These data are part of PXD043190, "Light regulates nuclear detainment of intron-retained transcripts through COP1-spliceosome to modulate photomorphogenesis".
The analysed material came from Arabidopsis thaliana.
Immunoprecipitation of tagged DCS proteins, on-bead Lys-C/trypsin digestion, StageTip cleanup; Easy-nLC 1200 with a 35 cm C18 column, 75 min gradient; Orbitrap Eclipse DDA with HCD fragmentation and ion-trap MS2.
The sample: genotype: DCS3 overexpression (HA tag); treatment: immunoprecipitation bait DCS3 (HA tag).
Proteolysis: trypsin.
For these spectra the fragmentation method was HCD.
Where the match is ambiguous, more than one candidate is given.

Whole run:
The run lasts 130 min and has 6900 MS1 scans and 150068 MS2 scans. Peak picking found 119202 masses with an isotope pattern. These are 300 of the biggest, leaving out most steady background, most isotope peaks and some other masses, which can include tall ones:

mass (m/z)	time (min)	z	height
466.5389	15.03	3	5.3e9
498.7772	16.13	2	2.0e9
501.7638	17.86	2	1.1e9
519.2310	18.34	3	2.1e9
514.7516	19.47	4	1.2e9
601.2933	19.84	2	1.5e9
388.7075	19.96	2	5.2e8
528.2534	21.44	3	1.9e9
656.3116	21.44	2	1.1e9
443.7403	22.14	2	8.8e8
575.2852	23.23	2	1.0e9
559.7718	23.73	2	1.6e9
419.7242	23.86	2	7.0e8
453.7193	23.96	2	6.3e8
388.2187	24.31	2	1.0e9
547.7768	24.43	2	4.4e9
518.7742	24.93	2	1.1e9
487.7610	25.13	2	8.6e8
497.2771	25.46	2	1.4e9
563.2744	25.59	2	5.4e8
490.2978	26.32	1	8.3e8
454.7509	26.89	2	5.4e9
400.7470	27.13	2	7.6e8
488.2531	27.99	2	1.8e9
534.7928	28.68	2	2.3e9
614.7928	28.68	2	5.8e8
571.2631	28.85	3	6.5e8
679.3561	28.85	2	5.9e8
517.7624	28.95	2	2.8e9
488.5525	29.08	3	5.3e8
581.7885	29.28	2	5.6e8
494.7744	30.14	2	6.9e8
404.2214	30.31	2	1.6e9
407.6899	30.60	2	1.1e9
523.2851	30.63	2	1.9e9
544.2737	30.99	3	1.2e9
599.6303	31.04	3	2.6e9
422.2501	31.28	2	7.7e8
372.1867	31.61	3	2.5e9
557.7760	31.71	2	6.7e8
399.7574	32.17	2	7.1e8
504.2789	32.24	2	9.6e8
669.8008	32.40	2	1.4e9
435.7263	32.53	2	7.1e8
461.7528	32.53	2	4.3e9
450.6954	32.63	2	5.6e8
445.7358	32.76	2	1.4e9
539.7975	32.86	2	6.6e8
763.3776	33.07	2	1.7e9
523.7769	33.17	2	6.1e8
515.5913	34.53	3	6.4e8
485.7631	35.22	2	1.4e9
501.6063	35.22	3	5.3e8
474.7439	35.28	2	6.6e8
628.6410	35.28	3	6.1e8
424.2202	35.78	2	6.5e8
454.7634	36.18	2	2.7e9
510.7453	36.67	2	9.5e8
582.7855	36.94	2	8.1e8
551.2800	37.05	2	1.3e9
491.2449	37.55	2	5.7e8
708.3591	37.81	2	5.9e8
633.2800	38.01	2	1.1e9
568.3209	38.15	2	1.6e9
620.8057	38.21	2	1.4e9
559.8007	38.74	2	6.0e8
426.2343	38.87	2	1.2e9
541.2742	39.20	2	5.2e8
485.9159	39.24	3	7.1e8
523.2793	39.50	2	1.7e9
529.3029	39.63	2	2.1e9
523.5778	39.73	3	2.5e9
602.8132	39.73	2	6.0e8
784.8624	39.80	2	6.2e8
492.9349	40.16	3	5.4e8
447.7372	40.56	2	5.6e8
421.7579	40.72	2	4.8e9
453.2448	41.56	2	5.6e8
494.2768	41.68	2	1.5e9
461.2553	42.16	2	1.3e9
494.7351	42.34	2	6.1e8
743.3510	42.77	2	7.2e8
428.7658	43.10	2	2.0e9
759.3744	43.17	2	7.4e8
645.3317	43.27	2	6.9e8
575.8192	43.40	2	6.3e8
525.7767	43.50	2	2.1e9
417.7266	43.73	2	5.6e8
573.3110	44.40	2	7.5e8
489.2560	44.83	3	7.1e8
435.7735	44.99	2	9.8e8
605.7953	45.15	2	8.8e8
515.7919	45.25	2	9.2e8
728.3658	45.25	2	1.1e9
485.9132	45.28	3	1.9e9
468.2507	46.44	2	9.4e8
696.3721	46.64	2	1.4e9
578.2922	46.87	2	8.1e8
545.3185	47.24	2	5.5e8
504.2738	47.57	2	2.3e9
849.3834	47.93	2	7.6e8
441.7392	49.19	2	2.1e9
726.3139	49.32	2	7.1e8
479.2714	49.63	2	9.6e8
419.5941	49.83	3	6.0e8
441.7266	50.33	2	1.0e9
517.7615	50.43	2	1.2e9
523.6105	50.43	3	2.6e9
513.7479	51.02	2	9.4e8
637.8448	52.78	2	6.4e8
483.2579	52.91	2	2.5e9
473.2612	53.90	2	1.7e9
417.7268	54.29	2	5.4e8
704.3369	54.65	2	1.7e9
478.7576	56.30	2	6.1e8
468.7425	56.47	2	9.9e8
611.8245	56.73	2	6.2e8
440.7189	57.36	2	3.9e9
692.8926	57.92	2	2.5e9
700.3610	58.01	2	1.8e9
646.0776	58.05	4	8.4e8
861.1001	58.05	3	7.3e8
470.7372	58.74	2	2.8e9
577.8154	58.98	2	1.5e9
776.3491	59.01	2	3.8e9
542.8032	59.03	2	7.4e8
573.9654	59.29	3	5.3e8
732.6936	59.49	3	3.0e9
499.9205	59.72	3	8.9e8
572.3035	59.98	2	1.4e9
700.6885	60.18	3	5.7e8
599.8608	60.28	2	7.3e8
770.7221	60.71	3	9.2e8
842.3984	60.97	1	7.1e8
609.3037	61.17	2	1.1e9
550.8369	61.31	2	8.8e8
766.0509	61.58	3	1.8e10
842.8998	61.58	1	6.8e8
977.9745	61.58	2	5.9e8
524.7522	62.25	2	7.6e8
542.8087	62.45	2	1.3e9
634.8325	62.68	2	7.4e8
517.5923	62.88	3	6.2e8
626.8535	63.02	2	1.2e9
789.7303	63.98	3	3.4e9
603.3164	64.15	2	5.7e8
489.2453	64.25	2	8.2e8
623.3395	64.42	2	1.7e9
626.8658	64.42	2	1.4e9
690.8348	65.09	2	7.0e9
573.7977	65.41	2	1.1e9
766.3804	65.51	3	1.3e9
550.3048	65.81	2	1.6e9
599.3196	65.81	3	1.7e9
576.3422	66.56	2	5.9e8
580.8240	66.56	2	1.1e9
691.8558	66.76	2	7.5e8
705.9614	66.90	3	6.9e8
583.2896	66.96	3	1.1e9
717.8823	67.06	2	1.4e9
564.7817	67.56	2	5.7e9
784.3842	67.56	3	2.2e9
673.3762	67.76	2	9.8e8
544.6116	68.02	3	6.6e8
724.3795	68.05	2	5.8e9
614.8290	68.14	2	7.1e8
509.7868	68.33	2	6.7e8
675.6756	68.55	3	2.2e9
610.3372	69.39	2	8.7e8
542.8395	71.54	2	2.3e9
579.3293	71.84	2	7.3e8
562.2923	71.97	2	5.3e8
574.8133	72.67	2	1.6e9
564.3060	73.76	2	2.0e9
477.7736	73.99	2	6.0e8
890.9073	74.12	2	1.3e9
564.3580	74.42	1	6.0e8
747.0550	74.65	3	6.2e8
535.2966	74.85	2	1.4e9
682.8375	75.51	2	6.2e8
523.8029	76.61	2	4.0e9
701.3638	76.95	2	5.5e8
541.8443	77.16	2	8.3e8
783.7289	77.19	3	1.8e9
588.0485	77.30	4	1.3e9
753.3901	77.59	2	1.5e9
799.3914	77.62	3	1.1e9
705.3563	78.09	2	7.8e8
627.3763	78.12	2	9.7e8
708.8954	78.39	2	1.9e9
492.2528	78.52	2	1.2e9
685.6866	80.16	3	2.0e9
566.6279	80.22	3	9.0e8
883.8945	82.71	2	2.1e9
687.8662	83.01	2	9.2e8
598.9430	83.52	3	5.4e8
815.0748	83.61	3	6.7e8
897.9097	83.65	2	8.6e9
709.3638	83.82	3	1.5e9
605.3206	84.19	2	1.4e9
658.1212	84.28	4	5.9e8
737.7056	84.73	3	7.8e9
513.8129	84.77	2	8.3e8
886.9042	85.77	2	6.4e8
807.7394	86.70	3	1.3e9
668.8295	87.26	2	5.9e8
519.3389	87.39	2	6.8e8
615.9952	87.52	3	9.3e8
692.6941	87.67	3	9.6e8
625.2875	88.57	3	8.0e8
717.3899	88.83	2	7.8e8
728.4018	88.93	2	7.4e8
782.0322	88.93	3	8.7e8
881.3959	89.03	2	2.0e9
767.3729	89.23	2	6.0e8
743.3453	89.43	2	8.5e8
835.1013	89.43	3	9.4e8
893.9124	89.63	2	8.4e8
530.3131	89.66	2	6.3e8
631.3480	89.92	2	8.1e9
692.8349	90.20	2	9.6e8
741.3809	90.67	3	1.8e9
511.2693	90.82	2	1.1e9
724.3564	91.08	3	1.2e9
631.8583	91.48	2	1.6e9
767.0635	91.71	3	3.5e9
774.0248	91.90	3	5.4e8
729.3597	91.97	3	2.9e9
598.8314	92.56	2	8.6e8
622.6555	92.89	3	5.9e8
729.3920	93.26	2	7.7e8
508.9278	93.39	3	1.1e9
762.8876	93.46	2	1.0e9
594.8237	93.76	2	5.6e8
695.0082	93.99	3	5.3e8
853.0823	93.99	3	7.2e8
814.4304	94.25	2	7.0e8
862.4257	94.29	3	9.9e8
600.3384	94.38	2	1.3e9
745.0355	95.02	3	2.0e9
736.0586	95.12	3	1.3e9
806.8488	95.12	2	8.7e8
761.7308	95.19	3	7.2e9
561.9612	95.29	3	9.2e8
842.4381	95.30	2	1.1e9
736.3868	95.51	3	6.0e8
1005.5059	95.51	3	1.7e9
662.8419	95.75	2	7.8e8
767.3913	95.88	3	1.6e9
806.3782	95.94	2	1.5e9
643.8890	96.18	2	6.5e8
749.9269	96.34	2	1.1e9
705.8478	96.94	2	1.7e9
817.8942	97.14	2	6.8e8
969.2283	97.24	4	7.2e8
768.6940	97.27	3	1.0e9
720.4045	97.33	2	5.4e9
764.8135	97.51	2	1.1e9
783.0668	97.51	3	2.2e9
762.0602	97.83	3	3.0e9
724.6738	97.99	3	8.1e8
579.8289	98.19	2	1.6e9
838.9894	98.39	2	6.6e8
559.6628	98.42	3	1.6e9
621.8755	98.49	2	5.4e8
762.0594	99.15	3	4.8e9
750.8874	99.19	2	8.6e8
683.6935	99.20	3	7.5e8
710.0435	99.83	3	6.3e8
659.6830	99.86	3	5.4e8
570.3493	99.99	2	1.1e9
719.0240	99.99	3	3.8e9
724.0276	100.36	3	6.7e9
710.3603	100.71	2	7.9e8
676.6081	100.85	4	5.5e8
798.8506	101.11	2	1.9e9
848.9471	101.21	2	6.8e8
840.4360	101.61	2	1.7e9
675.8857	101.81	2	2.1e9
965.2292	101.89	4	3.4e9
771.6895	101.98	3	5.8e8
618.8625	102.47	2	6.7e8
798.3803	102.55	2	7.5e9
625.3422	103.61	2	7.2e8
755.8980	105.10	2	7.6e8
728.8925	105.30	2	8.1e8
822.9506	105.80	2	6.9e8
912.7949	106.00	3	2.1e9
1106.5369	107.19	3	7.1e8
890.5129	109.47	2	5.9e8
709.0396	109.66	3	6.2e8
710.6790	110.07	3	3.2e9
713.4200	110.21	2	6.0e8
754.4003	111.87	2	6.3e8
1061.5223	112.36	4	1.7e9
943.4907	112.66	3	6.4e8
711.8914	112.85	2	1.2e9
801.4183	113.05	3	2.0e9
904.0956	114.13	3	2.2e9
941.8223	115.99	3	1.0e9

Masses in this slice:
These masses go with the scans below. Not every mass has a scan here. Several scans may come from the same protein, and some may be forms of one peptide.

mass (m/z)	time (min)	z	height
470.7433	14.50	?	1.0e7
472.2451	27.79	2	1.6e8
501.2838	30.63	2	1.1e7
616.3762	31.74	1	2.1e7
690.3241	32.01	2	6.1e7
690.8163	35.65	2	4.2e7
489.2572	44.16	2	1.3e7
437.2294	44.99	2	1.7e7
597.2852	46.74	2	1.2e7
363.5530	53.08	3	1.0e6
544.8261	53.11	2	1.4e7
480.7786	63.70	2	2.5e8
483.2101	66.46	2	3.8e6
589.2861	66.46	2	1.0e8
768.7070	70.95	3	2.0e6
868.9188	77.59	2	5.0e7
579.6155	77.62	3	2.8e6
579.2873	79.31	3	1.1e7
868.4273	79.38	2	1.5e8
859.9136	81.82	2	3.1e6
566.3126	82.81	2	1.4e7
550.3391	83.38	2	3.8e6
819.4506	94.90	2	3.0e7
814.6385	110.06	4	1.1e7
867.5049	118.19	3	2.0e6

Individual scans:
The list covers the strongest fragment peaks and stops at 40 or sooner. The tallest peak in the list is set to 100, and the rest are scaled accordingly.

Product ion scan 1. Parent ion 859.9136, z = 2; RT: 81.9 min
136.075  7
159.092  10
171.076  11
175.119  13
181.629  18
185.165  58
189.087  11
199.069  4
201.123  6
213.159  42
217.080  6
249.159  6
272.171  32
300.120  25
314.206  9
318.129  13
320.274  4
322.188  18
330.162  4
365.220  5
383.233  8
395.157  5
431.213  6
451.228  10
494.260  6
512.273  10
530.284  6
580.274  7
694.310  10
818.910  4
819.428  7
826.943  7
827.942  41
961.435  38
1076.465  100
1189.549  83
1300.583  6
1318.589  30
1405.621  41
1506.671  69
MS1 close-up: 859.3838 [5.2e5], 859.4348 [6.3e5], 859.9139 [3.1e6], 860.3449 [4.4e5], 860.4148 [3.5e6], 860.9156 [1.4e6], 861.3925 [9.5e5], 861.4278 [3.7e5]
Candidates:
  IVTSEIDN(-17.03)GLNEEFR - moderate
  IVTSEIDNGLN(-17.03)EEFR - very weak
The fragments leave the site open.
Protein: Uridine kinase-like protein 4 (UKL4, O65583), if the peptide is right
Ions assigned (best match): {"y9": 1076.465, "y10": 1189.549, "y13": 1506.671, "a2": 185.165, "b2": 213.159, "y12": 1405.621, "y8": 961.435, "y11": 1318.589, "int TSE-H2O": 300.120, "y2": 322.188, "y1": 175.119, "int TSE": 318.129, "int TS-H2O": 171.076, "int TS": 189.087, "y5": 694.310, "b5-H2O": 512.273, "y3": 451.228, "b3": 314.206, "b4-H2O": 383.233, "y4": 580.274, "int VT": 201.123, "int SE": 217.080, "b5": 530.284, "y11-H2O": 1300.583, "int TSEI": 431.213, "int SE-H2O": 199.069}

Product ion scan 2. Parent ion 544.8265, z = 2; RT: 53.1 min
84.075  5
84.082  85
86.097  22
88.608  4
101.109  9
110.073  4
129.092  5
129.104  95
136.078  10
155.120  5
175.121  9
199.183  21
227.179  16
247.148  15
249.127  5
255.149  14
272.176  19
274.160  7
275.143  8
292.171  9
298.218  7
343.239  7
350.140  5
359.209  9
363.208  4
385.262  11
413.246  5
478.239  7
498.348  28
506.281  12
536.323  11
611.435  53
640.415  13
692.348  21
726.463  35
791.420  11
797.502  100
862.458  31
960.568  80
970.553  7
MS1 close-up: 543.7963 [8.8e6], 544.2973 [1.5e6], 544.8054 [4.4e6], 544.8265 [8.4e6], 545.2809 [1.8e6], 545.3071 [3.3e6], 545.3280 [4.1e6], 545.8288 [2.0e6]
Candidates:
  KYADIIIPR - very strong
Protein: Uridine kinase-like protein 4 (UKL4, O65583) (or a close relative)
Ions assigned: {"y7": 797.502, "imm(K-NH3)": 84.082, "y8": 960.568, "y5": 611.435, "y6": 726.463, "y4": 498.348, "imm(L/I)": 86.097, "int II-CO": 199.183, "y2": 272.176, "int II": 227.179, "y2-NH3": 255.149, "parent-NH3++": 536.323, "y3": 385.262, "imm(Y)": 136.078, "y1": 175.121, "a1": 101.109, "b2": 292.171, "b2-NH3": 275.143, "b4": 478.239, "b2-H2O": 274.160, "int ADII": 413.246, "int YAD": 350.140, "b3": 363.208}

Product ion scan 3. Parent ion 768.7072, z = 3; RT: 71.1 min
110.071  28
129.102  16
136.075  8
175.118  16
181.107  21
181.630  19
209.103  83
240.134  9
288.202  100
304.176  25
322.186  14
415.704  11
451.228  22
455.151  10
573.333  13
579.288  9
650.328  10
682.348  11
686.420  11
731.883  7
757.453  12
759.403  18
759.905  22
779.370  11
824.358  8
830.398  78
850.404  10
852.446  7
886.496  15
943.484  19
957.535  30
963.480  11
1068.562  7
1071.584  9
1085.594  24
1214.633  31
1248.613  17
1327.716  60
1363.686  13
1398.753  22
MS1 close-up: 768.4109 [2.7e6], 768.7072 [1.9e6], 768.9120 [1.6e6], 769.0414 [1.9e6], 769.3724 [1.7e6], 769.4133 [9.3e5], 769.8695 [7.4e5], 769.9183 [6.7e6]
Candidates:
  EGDNGQQLVYEKLPNDISER - strong
Protein: Uridine kinase-like protein 4 (UKL4, O65583)
Ions assigned: {"y7": 830.398, "y8": 943.484, "y1": 175.118, "y11": 1363.686, "y7++": 415.704, "y11++": 682.348, "b5-H2O": 455.151, "y9": 1071.584, "b8-H2O": 824.358, "imm(Y)": 136.075, "y14++": 852.446, "y12++": 731.883}
Likely also present: HALEQAEALGIDIR (2+), giving b2 209.103, y2 288.202, b3 322.186, b4 451.228, y5 573.333, b5 579.288, b6 650.328, y6 686.420, y7 757.453, b7 779.370, b8 850.404, y8 886.496, y9 957.535, y10 1085.594, y11 1214.633, y12 1327.716, y13 1398.753

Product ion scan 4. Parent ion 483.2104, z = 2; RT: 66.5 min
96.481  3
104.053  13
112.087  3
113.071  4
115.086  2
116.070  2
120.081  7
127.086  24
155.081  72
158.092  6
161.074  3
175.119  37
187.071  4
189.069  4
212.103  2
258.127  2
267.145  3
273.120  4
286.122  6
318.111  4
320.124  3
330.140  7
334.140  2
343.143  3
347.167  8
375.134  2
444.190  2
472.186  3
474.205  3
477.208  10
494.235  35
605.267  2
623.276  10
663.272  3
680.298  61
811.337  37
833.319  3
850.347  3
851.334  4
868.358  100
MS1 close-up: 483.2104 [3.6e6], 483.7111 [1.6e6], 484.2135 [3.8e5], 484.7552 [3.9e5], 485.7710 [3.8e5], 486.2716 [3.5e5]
Candidates:
  PGMGEFGDR - very strong
Protein: Uridine kinase-like protein 4 (UKL4, O65583) (or a close relative)
Ions assigned: {"y8": 868.358, "b2": 155.081, "y6": 680.298, "y7": 811.337, "y1": 175.119, "y4": 494.235, "a2": 127.086, "imm(M)": 104.053, "y4-NH3": 477.208, "y5": 623.276, "y3": 347.167, "imm(F)": 120.081, "y3-NH3": 330.140, "y1-NH3": 158.092, "b3": 286.122, "int GE": 187.071, "int MGE": 318.111, "int GM": 189.069, "y2-NH3": 273.120, "y8-NH3": 851.334, "imm(R-NH3)": 112.087, "b4": 343.143, "b5": 472.186, "y6-NH3": 663.272, "y8-H2O": 850.347, "int GM-CO": 161.074, "int FGD": 320.124, "parent-H2O++": 474.205, "y5-H2O": 605.267, "int GMGE": 375.134, "a5": 444.190, "a3": 258.127, "int GEF": 334.140}

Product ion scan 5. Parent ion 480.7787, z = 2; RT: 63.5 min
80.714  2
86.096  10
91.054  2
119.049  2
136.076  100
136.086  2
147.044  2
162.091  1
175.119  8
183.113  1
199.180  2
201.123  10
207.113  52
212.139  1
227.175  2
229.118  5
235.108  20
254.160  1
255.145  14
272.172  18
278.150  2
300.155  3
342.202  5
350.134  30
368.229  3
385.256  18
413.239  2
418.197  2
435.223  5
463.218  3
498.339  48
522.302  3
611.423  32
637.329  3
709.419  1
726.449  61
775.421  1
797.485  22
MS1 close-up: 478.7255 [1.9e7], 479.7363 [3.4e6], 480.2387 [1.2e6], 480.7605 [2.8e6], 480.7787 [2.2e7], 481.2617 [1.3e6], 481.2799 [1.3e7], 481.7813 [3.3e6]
Against scan 2, this peptide measures about 128.10 Da lighter. Recurring here: scan 2's y1, y2, y3, y4, y5, y6 and y7. Shifted by that mass: that scan's b3 to 235.108 (b2 here), b4 to 350.134 (b3 here).
Candidates:
  YADIIIPR - very strong
Protein: Uridine kinase-like protein 4 (UKL4, O65583) (or a close relative)
Ions assigned: {"imm(Y)": 136.076, "y6": 726.449, "a2": 207.113, "y4": 498.339, "y5": 611.423, "b3": 350.134, "y7": 797.485, "b2": 235.108, "y3": 385.256, "y2": 272.172, "y2-NH3": 255.145, "imm(L/I)": 86.096, "int DI-CO": 201.123, "y1": 175.119, "int DII": 342.202, "a4": 435.223, "int DI": 229.118, "y3-NH3": 368.229, "b4": 463.218, "int ADI": 300.155, "int ADII": 413.239, "int II": 227.175, "int II-CO": 199.180, "y2-H2O": 254.160, "y6-NH3": 709.419}

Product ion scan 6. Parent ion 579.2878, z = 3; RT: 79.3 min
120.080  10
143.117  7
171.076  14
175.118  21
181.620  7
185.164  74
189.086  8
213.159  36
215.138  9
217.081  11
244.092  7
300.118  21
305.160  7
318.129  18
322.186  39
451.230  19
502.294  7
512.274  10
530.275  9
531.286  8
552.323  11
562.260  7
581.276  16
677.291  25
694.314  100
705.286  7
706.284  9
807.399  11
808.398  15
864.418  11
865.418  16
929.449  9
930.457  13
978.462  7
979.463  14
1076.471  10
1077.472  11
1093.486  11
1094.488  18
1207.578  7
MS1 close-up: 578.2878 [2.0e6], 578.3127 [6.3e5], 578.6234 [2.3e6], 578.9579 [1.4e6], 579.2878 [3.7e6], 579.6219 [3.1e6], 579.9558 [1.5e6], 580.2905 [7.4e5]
Candidates:
  IVTSEIDNGLNEEFR - very strong
Protein: Uridine kinase-like protein 4 (UKL4, O65583)
Ions assigned: {"y5": 694.314, "a2": 185.164, "y2": 322.186, "b2": 213.159, "y5-NH3": 677.291, "int TSE-H2O": 300.118, "y1": 175.118, "y3": 451.230, "int TSE": 318.129, "int TS-H2O": 171.076, "y6": 807.399, "y7": 864.418, "y9": 1093.486, "int SE": 217.081, "imm(F)": 120.080, "b5-H2O": 512.274, "b9": 929.449, "b5": 530.275, "int TS": 189.086, "y4-H2O": 562.260, "y8": 978.462, "y2-NH3": 305.160, "int NE": 244.092}

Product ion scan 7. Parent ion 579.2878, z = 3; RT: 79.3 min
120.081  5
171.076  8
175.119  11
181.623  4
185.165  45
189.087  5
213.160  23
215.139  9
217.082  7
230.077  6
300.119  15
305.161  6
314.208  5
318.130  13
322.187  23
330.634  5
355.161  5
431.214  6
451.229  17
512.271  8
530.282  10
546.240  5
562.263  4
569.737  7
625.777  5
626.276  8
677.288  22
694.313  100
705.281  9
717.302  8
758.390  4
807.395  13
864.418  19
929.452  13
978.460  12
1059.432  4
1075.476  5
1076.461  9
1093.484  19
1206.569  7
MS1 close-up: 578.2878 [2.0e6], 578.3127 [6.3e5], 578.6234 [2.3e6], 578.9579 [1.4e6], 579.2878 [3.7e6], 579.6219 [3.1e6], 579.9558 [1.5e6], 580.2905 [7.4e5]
Same precursor as scan 6 and at about the same time. Shared peaks include scan 6's y1, y2, y3, y5, y6, y7, y8 and y9.
Candidates:
  IVTSEIDNGLNEEFR - very strong
Protein: Uridine kinase-like protein 4 (UKL4, O65583)
Ions assigned: {"y5": 694.313, "a2": 185.165, "y2": 322.187, "b2": 213.160, "y5-NH3": 677.288, "y9": 1093.484, "y7": 864.418, "y3": 451.229, "int TSE-H2O": 300.119, "int TSE": 318.130, "y6": 807.395, "b9": 929.452, "y8": 978.460, "y1": 175.119, "b5": 530.282, "y9-NH3": 1076.461, "b5-H2O": 512.271, "int TS-H2O": 171.076, "int SE": 217.082, "y10": 1206.569, "int DN": 230.077, "int TSEI": 431.214, "y2-NH3": 305.161, "int TS": 189.087, "y9-H2O": 1075.476, "imm(F)": 120.081, "b3": 314.208, "y4-H2O": 562.263, "b7": 758.390}

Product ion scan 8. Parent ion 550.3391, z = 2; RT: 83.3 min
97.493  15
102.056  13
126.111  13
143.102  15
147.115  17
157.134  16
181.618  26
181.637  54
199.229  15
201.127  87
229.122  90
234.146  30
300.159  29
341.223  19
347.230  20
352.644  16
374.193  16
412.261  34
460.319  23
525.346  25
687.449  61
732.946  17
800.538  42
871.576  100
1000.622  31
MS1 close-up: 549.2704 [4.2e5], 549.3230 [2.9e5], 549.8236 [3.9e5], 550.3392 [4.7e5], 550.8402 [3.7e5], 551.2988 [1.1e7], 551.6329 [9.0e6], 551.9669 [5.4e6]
Candidates:
  VEAINLLISK - very strong
Protein: Uridine kinase-like protein 4 (UKL4, O65583)
Ions assigned: {"y8": 871.576, "b2": 229.122, "a2": 201.127, "y6": 687.449, "y7": 800.538, "int AINL": 412.261, "y9": 1000.622, "y2": 234.146, "b3": 300.159, "y4": 460.319, "y3": 347.230, "int INL": 341.223, "y1": 147.115, "imm(E)": 102.056}

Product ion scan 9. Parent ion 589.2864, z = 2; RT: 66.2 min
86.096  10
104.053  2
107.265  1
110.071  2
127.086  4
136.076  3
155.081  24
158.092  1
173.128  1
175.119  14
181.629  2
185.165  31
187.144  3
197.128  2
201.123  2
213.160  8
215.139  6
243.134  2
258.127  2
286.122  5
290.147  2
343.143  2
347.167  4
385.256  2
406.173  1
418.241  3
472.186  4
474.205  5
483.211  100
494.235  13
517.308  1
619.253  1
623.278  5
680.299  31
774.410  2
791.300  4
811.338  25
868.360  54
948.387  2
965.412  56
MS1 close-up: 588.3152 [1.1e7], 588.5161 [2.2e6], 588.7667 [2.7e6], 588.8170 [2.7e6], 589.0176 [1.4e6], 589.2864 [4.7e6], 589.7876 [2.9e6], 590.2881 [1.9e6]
Compared with scan 4, the neutral mass is about 212.15 Da heavier. The two peak together, so the shorter may have broken off the longer in the ion source. Recurring here: scan 4's y1, y3, y4, y5, y6, y7 and y8.
Candidates:
  VIPGMGEFGDR - very strong
Protein: Uridine kinase-like protein 4 (UKL4, O65583)
Ions assigned: {"y9++": 483.211, "y9": 965.412, "y8": 868.360, "a2": 185.165, "y6": 680.299, "y7": 811.338, "int PG": 155.081, "y1": 175.119, "y4": 494.235, "imm(L/I)": 86.096, "b2": 213.160, "y5": 623.278, "int PGM": 286.122, "y9-H2O++": 474.205, "int PG-CO": 127.086, "int PGMGE": 472.186, "y3": 347.167, "imm(M)": 104.053, "int PGMG": 343.143, "y2": 290.147, "y9-NH3": 948.387, "y7++": 406.173, "int PGMGEF": 619.253, "y1-NH3": 158.092}

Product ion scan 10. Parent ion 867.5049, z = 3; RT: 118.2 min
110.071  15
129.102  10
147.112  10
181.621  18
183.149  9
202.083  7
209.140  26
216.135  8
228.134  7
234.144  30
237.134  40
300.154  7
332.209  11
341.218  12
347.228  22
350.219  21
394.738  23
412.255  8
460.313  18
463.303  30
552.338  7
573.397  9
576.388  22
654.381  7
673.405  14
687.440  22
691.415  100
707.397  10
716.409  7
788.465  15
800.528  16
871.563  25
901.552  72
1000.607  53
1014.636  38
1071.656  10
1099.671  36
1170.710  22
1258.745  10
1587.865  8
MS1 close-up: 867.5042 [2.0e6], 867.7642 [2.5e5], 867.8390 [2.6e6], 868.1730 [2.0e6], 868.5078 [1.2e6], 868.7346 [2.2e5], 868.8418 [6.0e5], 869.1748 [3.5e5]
Relative to scan 8, this peptide measures about 1500.83 Da heavier. Shared peaks include scan 8's y1, y2, y3, y4, y6, y7, y8 and y9.
Candidates:
  HVLLLDPILGTGNSAVEAINLLISK - very strong
Protein: Uridine kinase-like protein 4 (UKL4, O65583)
Ions assigned: {"b6": 691.415, "b8": 901.552, "y9": 1000.607, "b2": 237.134, "b9": 1014.636, "y10": 1099.671, "y2": 234.144, "b4": 463.303, "a2": 209.140, "y8": 871.563, "b7++": 394.738, "b5": 576.388, "y6": 687.440, "y11": 1170.710, "y3": 347.228, "b3": 350.219, "y4": 460.313, "y7": 800.528, "imm(H)": 110.071, "b7": 788.465, "b6-H2O": 673.405, "int INL": 341.218, "b3-H2O": 332.209, "b10": 1071.656, "b14-NH3++": 707.397, "y1": 147.112, "y1-H2O": 129.102, "y5": 573.397, "int AINL": 412.255, "y2-H2O": 216.135, "int IN": 228.134, "int NS": 202.083, "int AVE": 300.154}

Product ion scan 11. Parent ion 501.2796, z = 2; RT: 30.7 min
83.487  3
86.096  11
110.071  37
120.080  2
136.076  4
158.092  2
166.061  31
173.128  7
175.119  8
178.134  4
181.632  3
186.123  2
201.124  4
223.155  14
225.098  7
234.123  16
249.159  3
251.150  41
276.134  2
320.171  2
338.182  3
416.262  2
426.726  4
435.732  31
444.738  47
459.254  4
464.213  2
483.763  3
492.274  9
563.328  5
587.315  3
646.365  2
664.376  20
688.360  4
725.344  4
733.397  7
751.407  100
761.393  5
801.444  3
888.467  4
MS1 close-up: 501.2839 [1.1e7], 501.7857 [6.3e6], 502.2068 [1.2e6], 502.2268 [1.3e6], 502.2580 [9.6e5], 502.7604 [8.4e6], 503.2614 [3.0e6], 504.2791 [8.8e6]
Candidates:
  IHSTFQIR - very strong
Protein: Uridine kinase-like protein 4 (UKL4, O65583)
Ions assigned: {"y6": 751.407, "y7++": 444.738, "b2": 251.150, "imm(H)": 110.071, "y7-H2O++": 435.732, "y5": 664.376, "a2": 223.155, "imm(L/I)": 86.096, "parent-H2O++": 492.274, "y1": 175.119, "int HS": 225.098, "y6-H2O": 733.397, "y4": 563.328, "y7": 888.467, "b3": 338.182, "int STFQ": 464.213, "y5-H2O": 646.365, "y1-NH3": 158.092, "imm(F)": 120.080, "int FQ": 276.134, "b3-H2O": 320.171, "y3": 416.262}

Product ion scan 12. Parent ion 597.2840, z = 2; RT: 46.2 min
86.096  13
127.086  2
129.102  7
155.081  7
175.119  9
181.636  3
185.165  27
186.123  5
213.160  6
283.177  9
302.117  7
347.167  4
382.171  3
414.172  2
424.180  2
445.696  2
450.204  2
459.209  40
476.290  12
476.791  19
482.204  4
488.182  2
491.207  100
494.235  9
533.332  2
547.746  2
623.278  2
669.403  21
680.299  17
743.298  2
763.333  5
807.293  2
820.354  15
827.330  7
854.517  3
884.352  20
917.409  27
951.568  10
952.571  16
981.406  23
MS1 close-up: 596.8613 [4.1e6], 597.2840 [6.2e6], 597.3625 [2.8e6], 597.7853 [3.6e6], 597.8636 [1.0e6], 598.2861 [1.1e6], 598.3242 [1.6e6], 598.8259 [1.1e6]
Against scan 9, the neutral mass is about 16.00 Da heavier. Recurring here: scan 9's b2, y1, y3, y4, y5 and y6. Moved by the same mass, divided by the ion's charge: scan 9's y7 to 827.330, y7++ to 414.172, y8 to 884.352, y9 to 981.406, y9++ to 491.207.
Candidates:
  VIPGM(+15.99)GEFGDR - very strong
Protein: Uridine kinase-like protein 4 (UKL4, O65583)
Ions assigned: {"y9++": 491.207, "y9-CH4SO++": 459.209, "a2": 185.165, "y9-CH4SO": 917.409, "y9": 981.406, "y8": 884.352, "y6": 680.299, "y8-CH4SO": 820.354, "imm(L/I)": 86.096, "y1": 175.119, "y4": 494.235, "int PG": 155.081, "y7": 827.330, "int PGM(+15.99)": 302.117, "b2": 213.160, "y7-CH4SO": 763.333, "y3": 347.167, "y9-H2O++": 482.204, "y7-CH4SO++": 382.171, "y7++": 414.172, "y5": 623.278, "int PG-CO": 127.086, "int PGM(+15.99)GE": 488.182, "y10++": 547.746}

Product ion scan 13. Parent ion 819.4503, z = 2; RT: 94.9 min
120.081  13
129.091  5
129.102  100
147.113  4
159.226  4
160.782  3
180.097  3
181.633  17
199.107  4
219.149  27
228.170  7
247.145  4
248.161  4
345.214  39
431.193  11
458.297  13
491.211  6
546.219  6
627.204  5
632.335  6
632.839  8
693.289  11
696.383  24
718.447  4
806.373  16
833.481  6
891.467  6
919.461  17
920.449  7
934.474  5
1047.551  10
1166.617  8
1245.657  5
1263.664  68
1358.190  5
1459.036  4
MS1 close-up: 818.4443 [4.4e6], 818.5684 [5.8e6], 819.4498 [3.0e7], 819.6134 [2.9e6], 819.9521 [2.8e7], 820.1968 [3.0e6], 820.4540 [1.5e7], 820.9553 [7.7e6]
Candidates:
  FVKPAFDDFILPTK - very strong
Protein: Uridine kinase-like protein 4 (UKL4, O65583)
Ions assigned: {"y1-H2O": 129.102, "y11": 1263.664, "y3": 345.214, "a2": 219.149, "y12++": 696.383, "y4": 458.297, "imm(F)": 120.081, "int PAFDDF": 693.289, "int PAFD": 431.193, "y11++ iso1": 632.839, "y10": 1166.617, "int VK": 228.170, "b8": 920.449, "int PAFDD": 546.219, "y7": 833.481, "int DDFI": 491.211, "y11++": 632.335, "y11-H2O": 1245.657, "y6": 718.447, "b2": 247.145, "y2": 248.161, "y1": 147.113, "int PT": 199.107}

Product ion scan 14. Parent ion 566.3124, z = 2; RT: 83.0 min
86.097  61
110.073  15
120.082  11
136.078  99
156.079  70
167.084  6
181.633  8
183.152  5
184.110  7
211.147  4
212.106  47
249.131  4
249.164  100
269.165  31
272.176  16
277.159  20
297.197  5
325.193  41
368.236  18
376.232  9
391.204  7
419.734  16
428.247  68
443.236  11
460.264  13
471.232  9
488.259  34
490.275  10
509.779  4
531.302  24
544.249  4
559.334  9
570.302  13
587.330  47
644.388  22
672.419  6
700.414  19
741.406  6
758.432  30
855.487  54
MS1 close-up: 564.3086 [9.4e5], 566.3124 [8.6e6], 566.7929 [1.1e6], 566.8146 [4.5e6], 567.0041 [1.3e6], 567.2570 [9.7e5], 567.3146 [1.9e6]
Candidates:
  IYPNLYVIH - very strong
Protein: Uridine kinase-like protein 4 (UKL4, O65583)
Ions assigned: {"a2": 249.164, "imm(Y)": 136.078, "y1": 156.079, "y7++": 428.247, "imm(L/I)": 86.097, "y7": 855.487, "int PN": 212.106, "int PNLYV": 587.330, "int PNL": 325.193, "b4": 488.259, "y2": 269.165, "y6": 758.432, "y4": 531.302, "y5": 644.388, "b2": 277.159, "int PNLYVI": 700.414, "y3": 368.236, "y7-NH3++": 419.734, "imm(H)": 110.073, "a4": 460.264, "int NLYV": 490.275, "b4-NH3": 471.232, "int LYV": 376.232, "int PN-CO": 184.110, "int NLY": 391.204, "y6-NH3": 741.406, "y8++": 509.779}

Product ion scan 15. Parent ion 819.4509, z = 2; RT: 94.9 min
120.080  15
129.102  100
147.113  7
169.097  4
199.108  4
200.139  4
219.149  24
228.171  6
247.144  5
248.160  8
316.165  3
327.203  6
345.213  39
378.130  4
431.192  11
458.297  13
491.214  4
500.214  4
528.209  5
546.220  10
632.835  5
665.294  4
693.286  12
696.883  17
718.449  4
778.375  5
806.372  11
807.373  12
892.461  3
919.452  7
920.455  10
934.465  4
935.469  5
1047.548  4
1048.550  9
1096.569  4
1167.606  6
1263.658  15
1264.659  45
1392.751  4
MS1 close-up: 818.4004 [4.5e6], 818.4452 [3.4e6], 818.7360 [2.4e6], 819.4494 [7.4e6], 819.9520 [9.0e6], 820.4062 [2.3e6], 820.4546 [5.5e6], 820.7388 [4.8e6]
Same precursor as scan 13 and at about the same time. The peaks in common include scan 13's b2, b8, y1, y2, y3, y4, y6 and y11.
Candidates:
  FVKPAFDDFILPTK - very strong
Protein: Uridine kinase-like protein 4 (UKL4, O65583)
Ions assigned: {"y1-H2O": 129.102, "y3": 345.213, "a2": 219.149, "imm(F)": 120.080, "y11": 1263.658, "y4": 458.297, "int PAFDDF": 693.286, "int PAFD": 431.192, "int PAFDD": 546.220, "b8": 920.455, "y2": 248.160, "y1": 147.113, "y3-H2O": 327.203, "b2": 247.144, "int DDFI": 491.214, "y6": 718.449, "int FDD": 378.130, "int PAF": 316.165, "a8": 892.461}

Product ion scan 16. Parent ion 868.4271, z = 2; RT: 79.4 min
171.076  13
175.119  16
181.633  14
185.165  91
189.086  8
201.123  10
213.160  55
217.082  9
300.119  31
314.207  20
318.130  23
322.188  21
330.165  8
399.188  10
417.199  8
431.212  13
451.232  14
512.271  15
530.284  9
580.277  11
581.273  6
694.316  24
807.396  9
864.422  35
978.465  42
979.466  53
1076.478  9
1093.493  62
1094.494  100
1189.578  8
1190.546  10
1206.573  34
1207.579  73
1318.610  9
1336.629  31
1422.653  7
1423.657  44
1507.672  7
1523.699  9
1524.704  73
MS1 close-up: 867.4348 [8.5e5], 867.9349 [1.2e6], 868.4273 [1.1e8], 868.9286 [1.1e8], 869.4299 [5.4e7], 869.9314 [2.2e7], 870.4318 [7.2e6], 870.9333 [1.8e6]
Same neutral mass as scan 6, at another charge and at about the same time. Shared peaks include scan 6's y1, y2, y3, y5, y6, y7, y8 and y9.
Candidates:
  IVTSEIDNGLNEEFR - very strong
Protein: Uridine kinase-like protein 4 (UKL4, O65583)
Ions assigned: {"a2": 185.165, "y9": 1093.493, "b2": 213.160, "y8": 978.465, "y7": 864.422, "y10": 1206.573, "int TSE-H2O": 300.119, "y5": 694.316, "int TSE": 318.130, "y2": 322.188, "b3": 314.207, "y1": 175.119, "b5-H2O": 512.271, "y3": 451.232, "int TS-H2O": 171.076, "int TSEI": 431.212, "y4": 580.277, "int VT": 201.123, "y13": 1523.699, "y6": 807.396, "int SE": 217.082, "b5": 530.284, "int TS": 189.086, "int VTSE": 417.199, "int SEI": 330.165, "y12": 1422.653}

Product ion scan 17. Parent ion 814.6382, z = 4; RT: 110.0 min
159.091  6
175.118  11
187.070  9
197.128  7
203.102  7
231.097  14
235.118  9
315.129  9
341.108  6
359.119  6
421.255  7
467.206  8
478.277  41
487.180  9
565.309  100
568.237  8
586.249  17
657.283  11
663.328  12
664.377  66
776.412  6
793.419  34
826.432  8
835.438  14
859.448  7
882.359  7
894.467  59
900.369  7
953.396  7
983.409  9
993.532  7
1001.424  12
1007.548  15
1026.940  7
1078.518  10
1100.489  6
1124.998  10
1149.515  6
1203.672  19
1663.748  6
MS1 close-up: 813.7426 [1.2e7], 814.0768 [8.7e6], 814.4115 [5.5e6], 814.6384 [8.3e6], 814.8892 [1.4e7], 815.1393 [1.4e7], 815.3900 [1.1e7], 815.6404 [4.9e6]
Candidates: no peptide assigned

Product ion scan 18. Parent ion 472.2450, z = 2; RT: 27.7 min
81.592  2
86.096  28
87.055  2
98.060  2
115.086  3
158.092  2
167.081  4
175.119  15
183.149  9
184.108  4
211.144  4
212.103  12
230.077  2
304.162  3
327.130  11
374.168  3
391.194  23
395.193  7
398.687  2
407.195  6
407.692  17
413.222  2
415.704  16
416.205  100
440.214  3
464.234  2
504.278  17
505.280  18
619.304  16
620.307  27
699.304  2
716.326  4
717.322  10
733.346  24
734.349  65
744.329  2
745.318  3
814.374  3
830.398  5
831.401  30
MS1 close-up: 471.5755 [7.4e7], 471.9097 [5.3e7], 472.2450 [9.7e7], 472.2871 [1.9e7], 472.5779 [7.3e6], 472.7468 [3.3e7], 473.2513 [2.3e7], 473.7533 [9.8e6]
Against scan 3, the neutral mass is about 1360.62 Da lighter. Shared peaks include that scan's y1, y7 and y7++.
Candidates:
  LPNDISER - very strong
Protein: Uridine kinase-like protein 4 (UKL4, O65583)
Ions assigned: {"imm(L/I)": 86.096, "y6": 733.346, "y3": 391.194, "y4": 504.278, "y7++": 415.704, "y5": 619.304, "y1": 175.119, "int PND": 327.130, "a2": 183.149, "y7": 830.398, "b2": 211.144, "y6-NH3": 716.326, "b4": 440.214, "y2": 304.162, "y3-NH3": 374.168, "imm(N)": 87.055, "y1-NH3": 158.092}

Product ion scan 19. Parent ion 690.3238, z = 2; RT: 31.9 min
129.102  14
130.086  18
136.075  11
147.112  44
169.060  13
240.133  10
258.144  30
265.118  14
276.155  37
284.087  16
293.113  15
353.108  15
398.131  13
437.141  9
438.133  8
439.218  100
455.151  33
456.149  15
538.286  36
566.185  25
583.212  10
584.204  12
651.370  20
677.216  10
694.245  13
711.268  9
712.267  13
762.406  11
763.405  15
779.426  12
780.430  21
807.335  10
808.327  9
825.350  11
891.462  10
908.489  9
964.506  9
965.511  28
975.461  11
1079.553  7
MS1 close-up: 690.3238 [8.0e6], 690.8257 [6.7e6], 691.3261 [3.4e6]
Candidates:
  EGDNGQQLVYEK - very strong
Protein: Uridine kinase-like protein 4 (UKL4, O65583)
Ions assigned: {"y3": 439.218, "y1": 147.112, "y2": 276.155, "y4": 538.286, "b5-H2O": 455.151, "y2-H2O": 258.144, "y5": 651.370, "y1-NH3": 130.086, "b3-H2O": 284.087, "int YE": 293.113, "int YE-CO": 265.118, "y1-H2O": 129.102, "b2-H2O": 169.060, "b4-H2O": 398.131, "y6": 779.426, "y6-NH3": 762.406, "imm(Y)": 136.075, "b6-H2O": 583.212, "b7-H2O": 711.268, "y8": 964.506}

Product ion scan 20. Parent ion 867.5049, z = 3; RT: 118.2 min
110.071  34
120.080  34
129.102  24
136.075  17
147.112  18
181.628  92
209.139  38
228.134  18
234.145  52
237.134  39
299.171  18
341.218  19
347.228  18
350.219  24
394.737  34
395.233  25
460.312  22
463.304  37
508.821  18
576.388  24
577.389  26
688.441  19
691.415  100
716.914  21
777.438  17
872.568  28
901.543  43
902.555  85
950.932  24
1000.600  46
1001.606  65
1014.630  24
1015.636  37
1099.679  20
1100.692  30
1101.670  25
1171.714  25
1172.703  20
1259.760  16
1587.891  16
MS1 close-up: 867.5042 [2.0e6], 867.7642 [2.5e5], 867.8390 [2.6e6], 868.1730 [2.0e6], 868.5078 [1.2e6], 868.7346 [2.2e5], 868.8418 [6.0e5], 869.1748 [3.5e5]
The same precursor as scan 10 and at about the same time. The peaks in common include that scan's b8, b9, y1, y2, y3, y4, y9 and y10.
Candidates:
  HVLLLDPILGTGNSAVEAINLLISK - very strong
Protein: Uridine kinase-like protein 4 (UKL4, O65583)
Ions assigned: {"b6": 691.415, "y2": 234.145, "y9": 1000.600, "b8": 901.543, "b2": 237.134, "a2": 209.139, "b4": 463.304, "imm(H)": 110.071, "b7++": 394.737, "b9": 1014.630, "b5": 576.388, "y1-H2O": 129.102, "b3": 350.219, "y4": 460.312, "y10": 1099.679, "b11": 1172.703, "int INL": 341.218, "y1": 147.112, "int IN": 228.134, "int AIN": 299.171, "y3": 347.228}

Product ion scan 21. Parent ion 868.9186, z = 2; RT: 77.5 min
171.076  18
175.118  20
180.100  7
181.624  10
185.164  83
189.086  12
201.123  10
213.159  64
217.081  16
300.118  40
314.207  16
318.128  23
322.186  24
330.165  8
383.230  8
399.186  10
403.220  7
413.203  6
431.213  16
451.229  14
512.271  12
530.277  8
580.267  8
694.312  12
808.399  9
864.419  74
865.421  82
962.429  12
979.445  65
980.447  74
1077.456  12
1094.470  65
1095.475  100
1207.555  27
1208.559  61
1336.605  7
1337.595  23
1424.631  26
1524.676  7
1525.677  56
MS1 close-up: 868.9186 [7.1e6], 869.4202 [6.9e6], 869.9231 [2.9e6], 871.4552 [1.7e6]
Against scan 6, this peptide measures about 0.98 Da heavier. Shared peaks include scan 6's b2, b5, y1, y2, y3, y5 and y7. Shifted by that mass: scan 6's y8 to 979.445, y9 to 1094.470.
Candidates:
  IVTSEIDN(+0.98)GLNEEFR - very strong
Protein: Uridine kinase-like protein 4 (UKL4, O65583)
Ions assigned: {"a2": 185.164, "y7": 864.419, "y8 iso1": 980.447, "y9": 1094.470, "y8": 979.445, "b2": 213.159, "int TSE-H2O": 300.118, "y10": 1207.555, "y2": 322.186, "int TSE": 318.128, "y1": 175.118, "int TS-H2O": 171.076, "b3": 314.207, "int SE": 217.081, "int TSEI": 431.213, "y3": 451.229, "b5-H2O": 512.271, "int TS": 189.086, "y5": 694.312, "int VT": 201.123, "b5": 530.277, "y4": 580.267, "int SEI": 330.165, "b4-H2O": 383.230, "y13": 1524.676, "y11": 1336.605}

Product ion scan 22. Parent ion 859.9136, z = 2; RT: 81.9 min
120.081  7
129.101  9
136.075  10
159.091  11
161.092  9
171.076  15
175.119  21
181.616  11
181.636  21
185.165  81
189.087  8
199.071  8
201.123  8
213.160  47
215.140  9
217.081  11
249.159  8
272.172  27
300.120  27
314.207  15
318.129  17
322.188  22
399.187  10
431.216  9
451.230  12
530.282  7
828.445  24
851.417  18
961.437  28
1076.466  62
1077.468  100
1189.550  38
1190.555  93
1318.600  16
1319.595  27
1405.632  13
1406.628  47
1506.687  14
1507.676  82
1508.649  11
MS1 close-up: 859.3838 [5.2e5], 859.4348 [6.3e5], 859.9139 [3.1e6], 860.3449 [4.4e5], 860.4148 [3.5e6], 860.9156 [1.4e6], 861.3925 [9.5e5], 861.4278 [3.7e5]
Candidates:
  IVTSEIDN(-17.03)GLNEEFR - very weak
  IVTSEIDNGLN(-17.03)EEFR - very weak
The fragments leave the site open.
Protein: Uridine kinase-like protein 4 (UKL4, O65583), if the peptide is right
Ions assigned (best match): {"a2": 185.165, "y9": 1076.466, "b2": 213.160, "y10": 1189.550, "y8": 961.437, "int TSE-H2O": 300.120, "y2": 322.188, "y1": 175.119, "int TSE": 318.129, "y11": 1318.600, "b3": 314.207, "y12": 1405.632, "y3": 451.230, "int TSEI": 431.216, "imm(F)": 120.081, "b5": 530.282}

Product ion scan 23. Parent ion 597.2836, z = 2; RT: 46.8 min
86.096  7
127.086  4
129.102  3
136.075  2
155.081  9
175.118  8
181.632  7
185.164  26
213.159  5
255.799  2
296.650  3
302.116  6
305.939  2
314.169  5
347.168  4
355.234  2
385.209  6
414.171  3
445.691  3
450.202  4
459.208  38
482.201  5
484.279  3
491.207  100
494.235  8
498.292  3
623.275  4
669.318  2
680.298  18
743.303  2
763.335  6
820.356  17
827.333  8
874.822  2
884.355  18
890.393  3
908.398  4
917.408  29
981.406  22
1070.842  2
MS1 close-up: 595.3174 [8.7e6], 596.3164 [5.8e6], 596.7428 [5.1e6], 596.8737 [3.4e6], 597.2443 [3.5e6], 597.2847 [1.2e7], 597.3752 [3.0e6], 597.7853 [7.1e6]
Same precursor as scan 12. Shared peaks include that scan's y4, y5, y6, y7, y7++, y8, y9 and y9++.
Candidates:
  VIPGM(+15.99)GEFGDR - very strong
Protein: Uridine kinase-like protein 4 (UKL4, O65583)
Ions assigned: {"y9++": 491.207, "y9-CH4SO++": 459.208, "y9-CH4SO": 917.408, "a2": 185.164, "y9": 981.406, "y6": 680.298, "y8": 884.355, "y8-CH4SO": 820.356, "int PG": 155.081, "y7": 827.333, "y4": 494.235, "y1": 175.118, "imm(L/I)": 86.096, "int PGM(+15.99)": 302.116, "y7-CH4SO": 763.335, "b2": 213.159, "y9-H2O++": 482.201, "int PG-CO": 127.086, "y3": 347.168, "y5": 623.275, "y7++": 414.171}

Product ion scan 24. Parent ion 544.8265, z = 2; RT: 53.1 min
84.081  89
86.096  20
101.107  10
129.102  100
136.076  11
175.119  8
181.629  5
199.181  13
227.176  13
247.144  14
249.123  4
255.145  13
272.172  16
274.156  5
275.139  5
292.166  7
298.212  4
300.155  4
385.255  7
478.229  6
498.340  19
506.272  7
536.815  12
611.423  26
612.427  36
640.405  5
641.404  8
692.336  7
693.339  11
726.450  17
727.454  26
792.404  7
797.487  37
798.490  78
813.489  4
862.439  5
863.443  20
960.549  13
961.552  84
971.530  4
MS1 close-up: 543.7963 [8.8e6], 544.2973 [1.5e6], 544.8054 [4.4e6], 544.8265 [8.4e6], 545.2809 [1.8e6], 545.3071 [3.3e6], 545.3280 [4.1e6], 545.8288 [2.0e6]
Same precursor as scan 2 and at about the same time. Shared peaks include scan 2's y1, y2, y3, y4, y5, y6, y7 and y8.
Candidates:
  KYADIIIPR - very strong
Protein: Uridine kinase-like protein 4 (UKL4, O65583) (or a close relative)
Ions assigned: {"imm(K-NH3)": 84.081, "y7": 797.487, "y5": 611.423, "imm(L/I)": 86.096, "y4": 498.340, "y6": 726.450, "y2": 272.172, "y2-NH3": 255.145, "y8": 960.549, "imm(Y)": 136.076, "a1": 101.107, "y1": 175.119, "b2": 292.166, "y3": 385.255, "b4": 478.229, "b2-H2O": 274.156, "b2-NH3": 275.139, "int ADI": 300.155}

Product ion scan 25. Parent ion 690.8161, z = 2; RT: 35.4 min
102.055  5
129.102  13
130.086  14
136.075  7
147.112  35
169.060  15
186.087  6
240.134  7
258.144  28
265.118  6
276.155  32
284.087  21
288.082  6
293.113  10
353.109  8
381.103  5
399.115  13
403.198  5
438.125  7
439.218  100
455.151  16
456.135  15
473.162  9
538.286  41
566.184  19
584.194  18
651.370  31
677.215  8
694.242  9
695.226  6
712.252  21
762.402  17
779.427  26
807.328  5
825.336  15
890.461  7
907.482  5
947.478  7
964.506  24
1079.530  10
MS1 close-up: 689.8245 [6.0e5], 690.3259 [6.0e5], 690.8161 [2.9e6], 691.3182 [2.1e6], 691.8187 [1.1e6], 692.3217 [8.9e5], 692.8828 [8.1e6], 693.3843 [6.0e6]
Against scan 19, the neutral mass is about 0.98 Da heavier. The peaks in common include that scan's y1, y2, y3, y4, y5, y6 and y8.
Candidates:
  EGDN(+0.98)GQQLVYEK - very strong
Protein: Uridine kinase-like protein 4 (UKL4, O65583)
Ions assigned: {"y3": 439.218, "y4": 538.286, "y1": 147.112, "y2": 276.155, "y5": 651.370, "y2-H2O": 258.144, "y6": 779.427, "y8": 964.506, "b3-H2O": 284.087, "b7-H2O": 712.252, "b6-H2O": 584.194, "y6-NH3": 762.402, "b2-H2O": 169.060, "b8-H2O": 825.336, "b5-H2O": 456.135, "y1-NH3": 130.086, "b4-H2O": 399.115, "y1-H2O": 129.102, "y9": 1079.530, "int YE": 293.113, "y7-NH3": 890.461, "imm(Y)": 136.075, "y8-NH3": 947.478, "int YE-CO": 265.118, "int GQ": 186.087, "int GDN(+0.98)": 288.082, "a1": 102.055, "y7": 907.482}

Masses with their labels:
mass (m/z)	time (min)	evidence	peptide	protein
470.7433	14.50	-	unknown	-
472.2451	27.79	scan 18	LPNDISER	UKL4
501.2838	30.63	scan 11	IHSTFQIR	UKL4
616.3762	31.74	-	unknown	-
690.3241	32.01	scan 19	EGDNGQQLVYEK	UKL4
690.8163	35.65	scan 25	EGDN(+0.98)GQQLVYEK	UKL4
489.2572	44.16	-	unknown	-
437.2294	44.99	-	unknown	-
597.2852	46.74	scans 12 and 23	VIPGM(+15.99)GEFGDR	UKL4
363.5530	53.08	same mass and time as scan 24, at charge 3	KYADIIIPR	UKL4 (or a close relative)
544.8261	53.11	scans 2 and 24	KYADIIIPR	UKL4 (or a close relative)
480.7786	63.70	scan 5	YADIIIPR	UKL4 (or a close relative)
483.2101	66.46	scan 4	PGMGEFGDR	UKL4 (or a close relative)
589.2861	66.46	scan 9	VIPGMGEFGDR	UKL4
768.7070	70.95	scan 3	EGDNGQQLVYEKLPNDISER	UKL4
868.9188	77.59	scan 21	IVTSEIDN(+0.98)GLNEEFR	UKL4
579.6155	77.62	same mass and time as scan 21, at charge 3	IVTSEIDN(+0.98)GLNEEFR	UKL4
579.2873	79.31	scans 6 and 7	IVTSEIDNGLNEEFR	UKL4
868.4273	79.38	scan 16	IVTSEIDNGLNEEFR	UKL4
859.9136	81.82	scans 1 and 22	IVTSEIDN(-17.03)GLNEEFR (uncertain)	UKL4, if the peptide is right
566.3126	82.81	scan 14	IYPNLYVIH	UKL4
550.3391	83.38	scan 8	VEAINLLISK	UKL4
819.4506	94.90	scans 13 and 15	FVKPAFDDFILPTK	UKL4
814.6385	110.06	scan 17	unknown	-
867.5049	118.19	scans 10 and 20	HVLLLDPILGTGNSAVEAINLLISK	UKL4

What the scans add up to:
- Scans 2, 3, 4, 5, 6, 7, 8, 9, 10, 11, 12, 13, 14, 15, 16, 18, 19, 20, 21, 23, 24 and 25: 13 peptides of Uridine kinase-like protein 4 (UKL4, O65583). These scans cover residues 207-229, 256-270, 362-406 and 437-462 of its 469 residues. 3 of the peptides could also come from a close relative. Scans 1 and 22 may belong here too.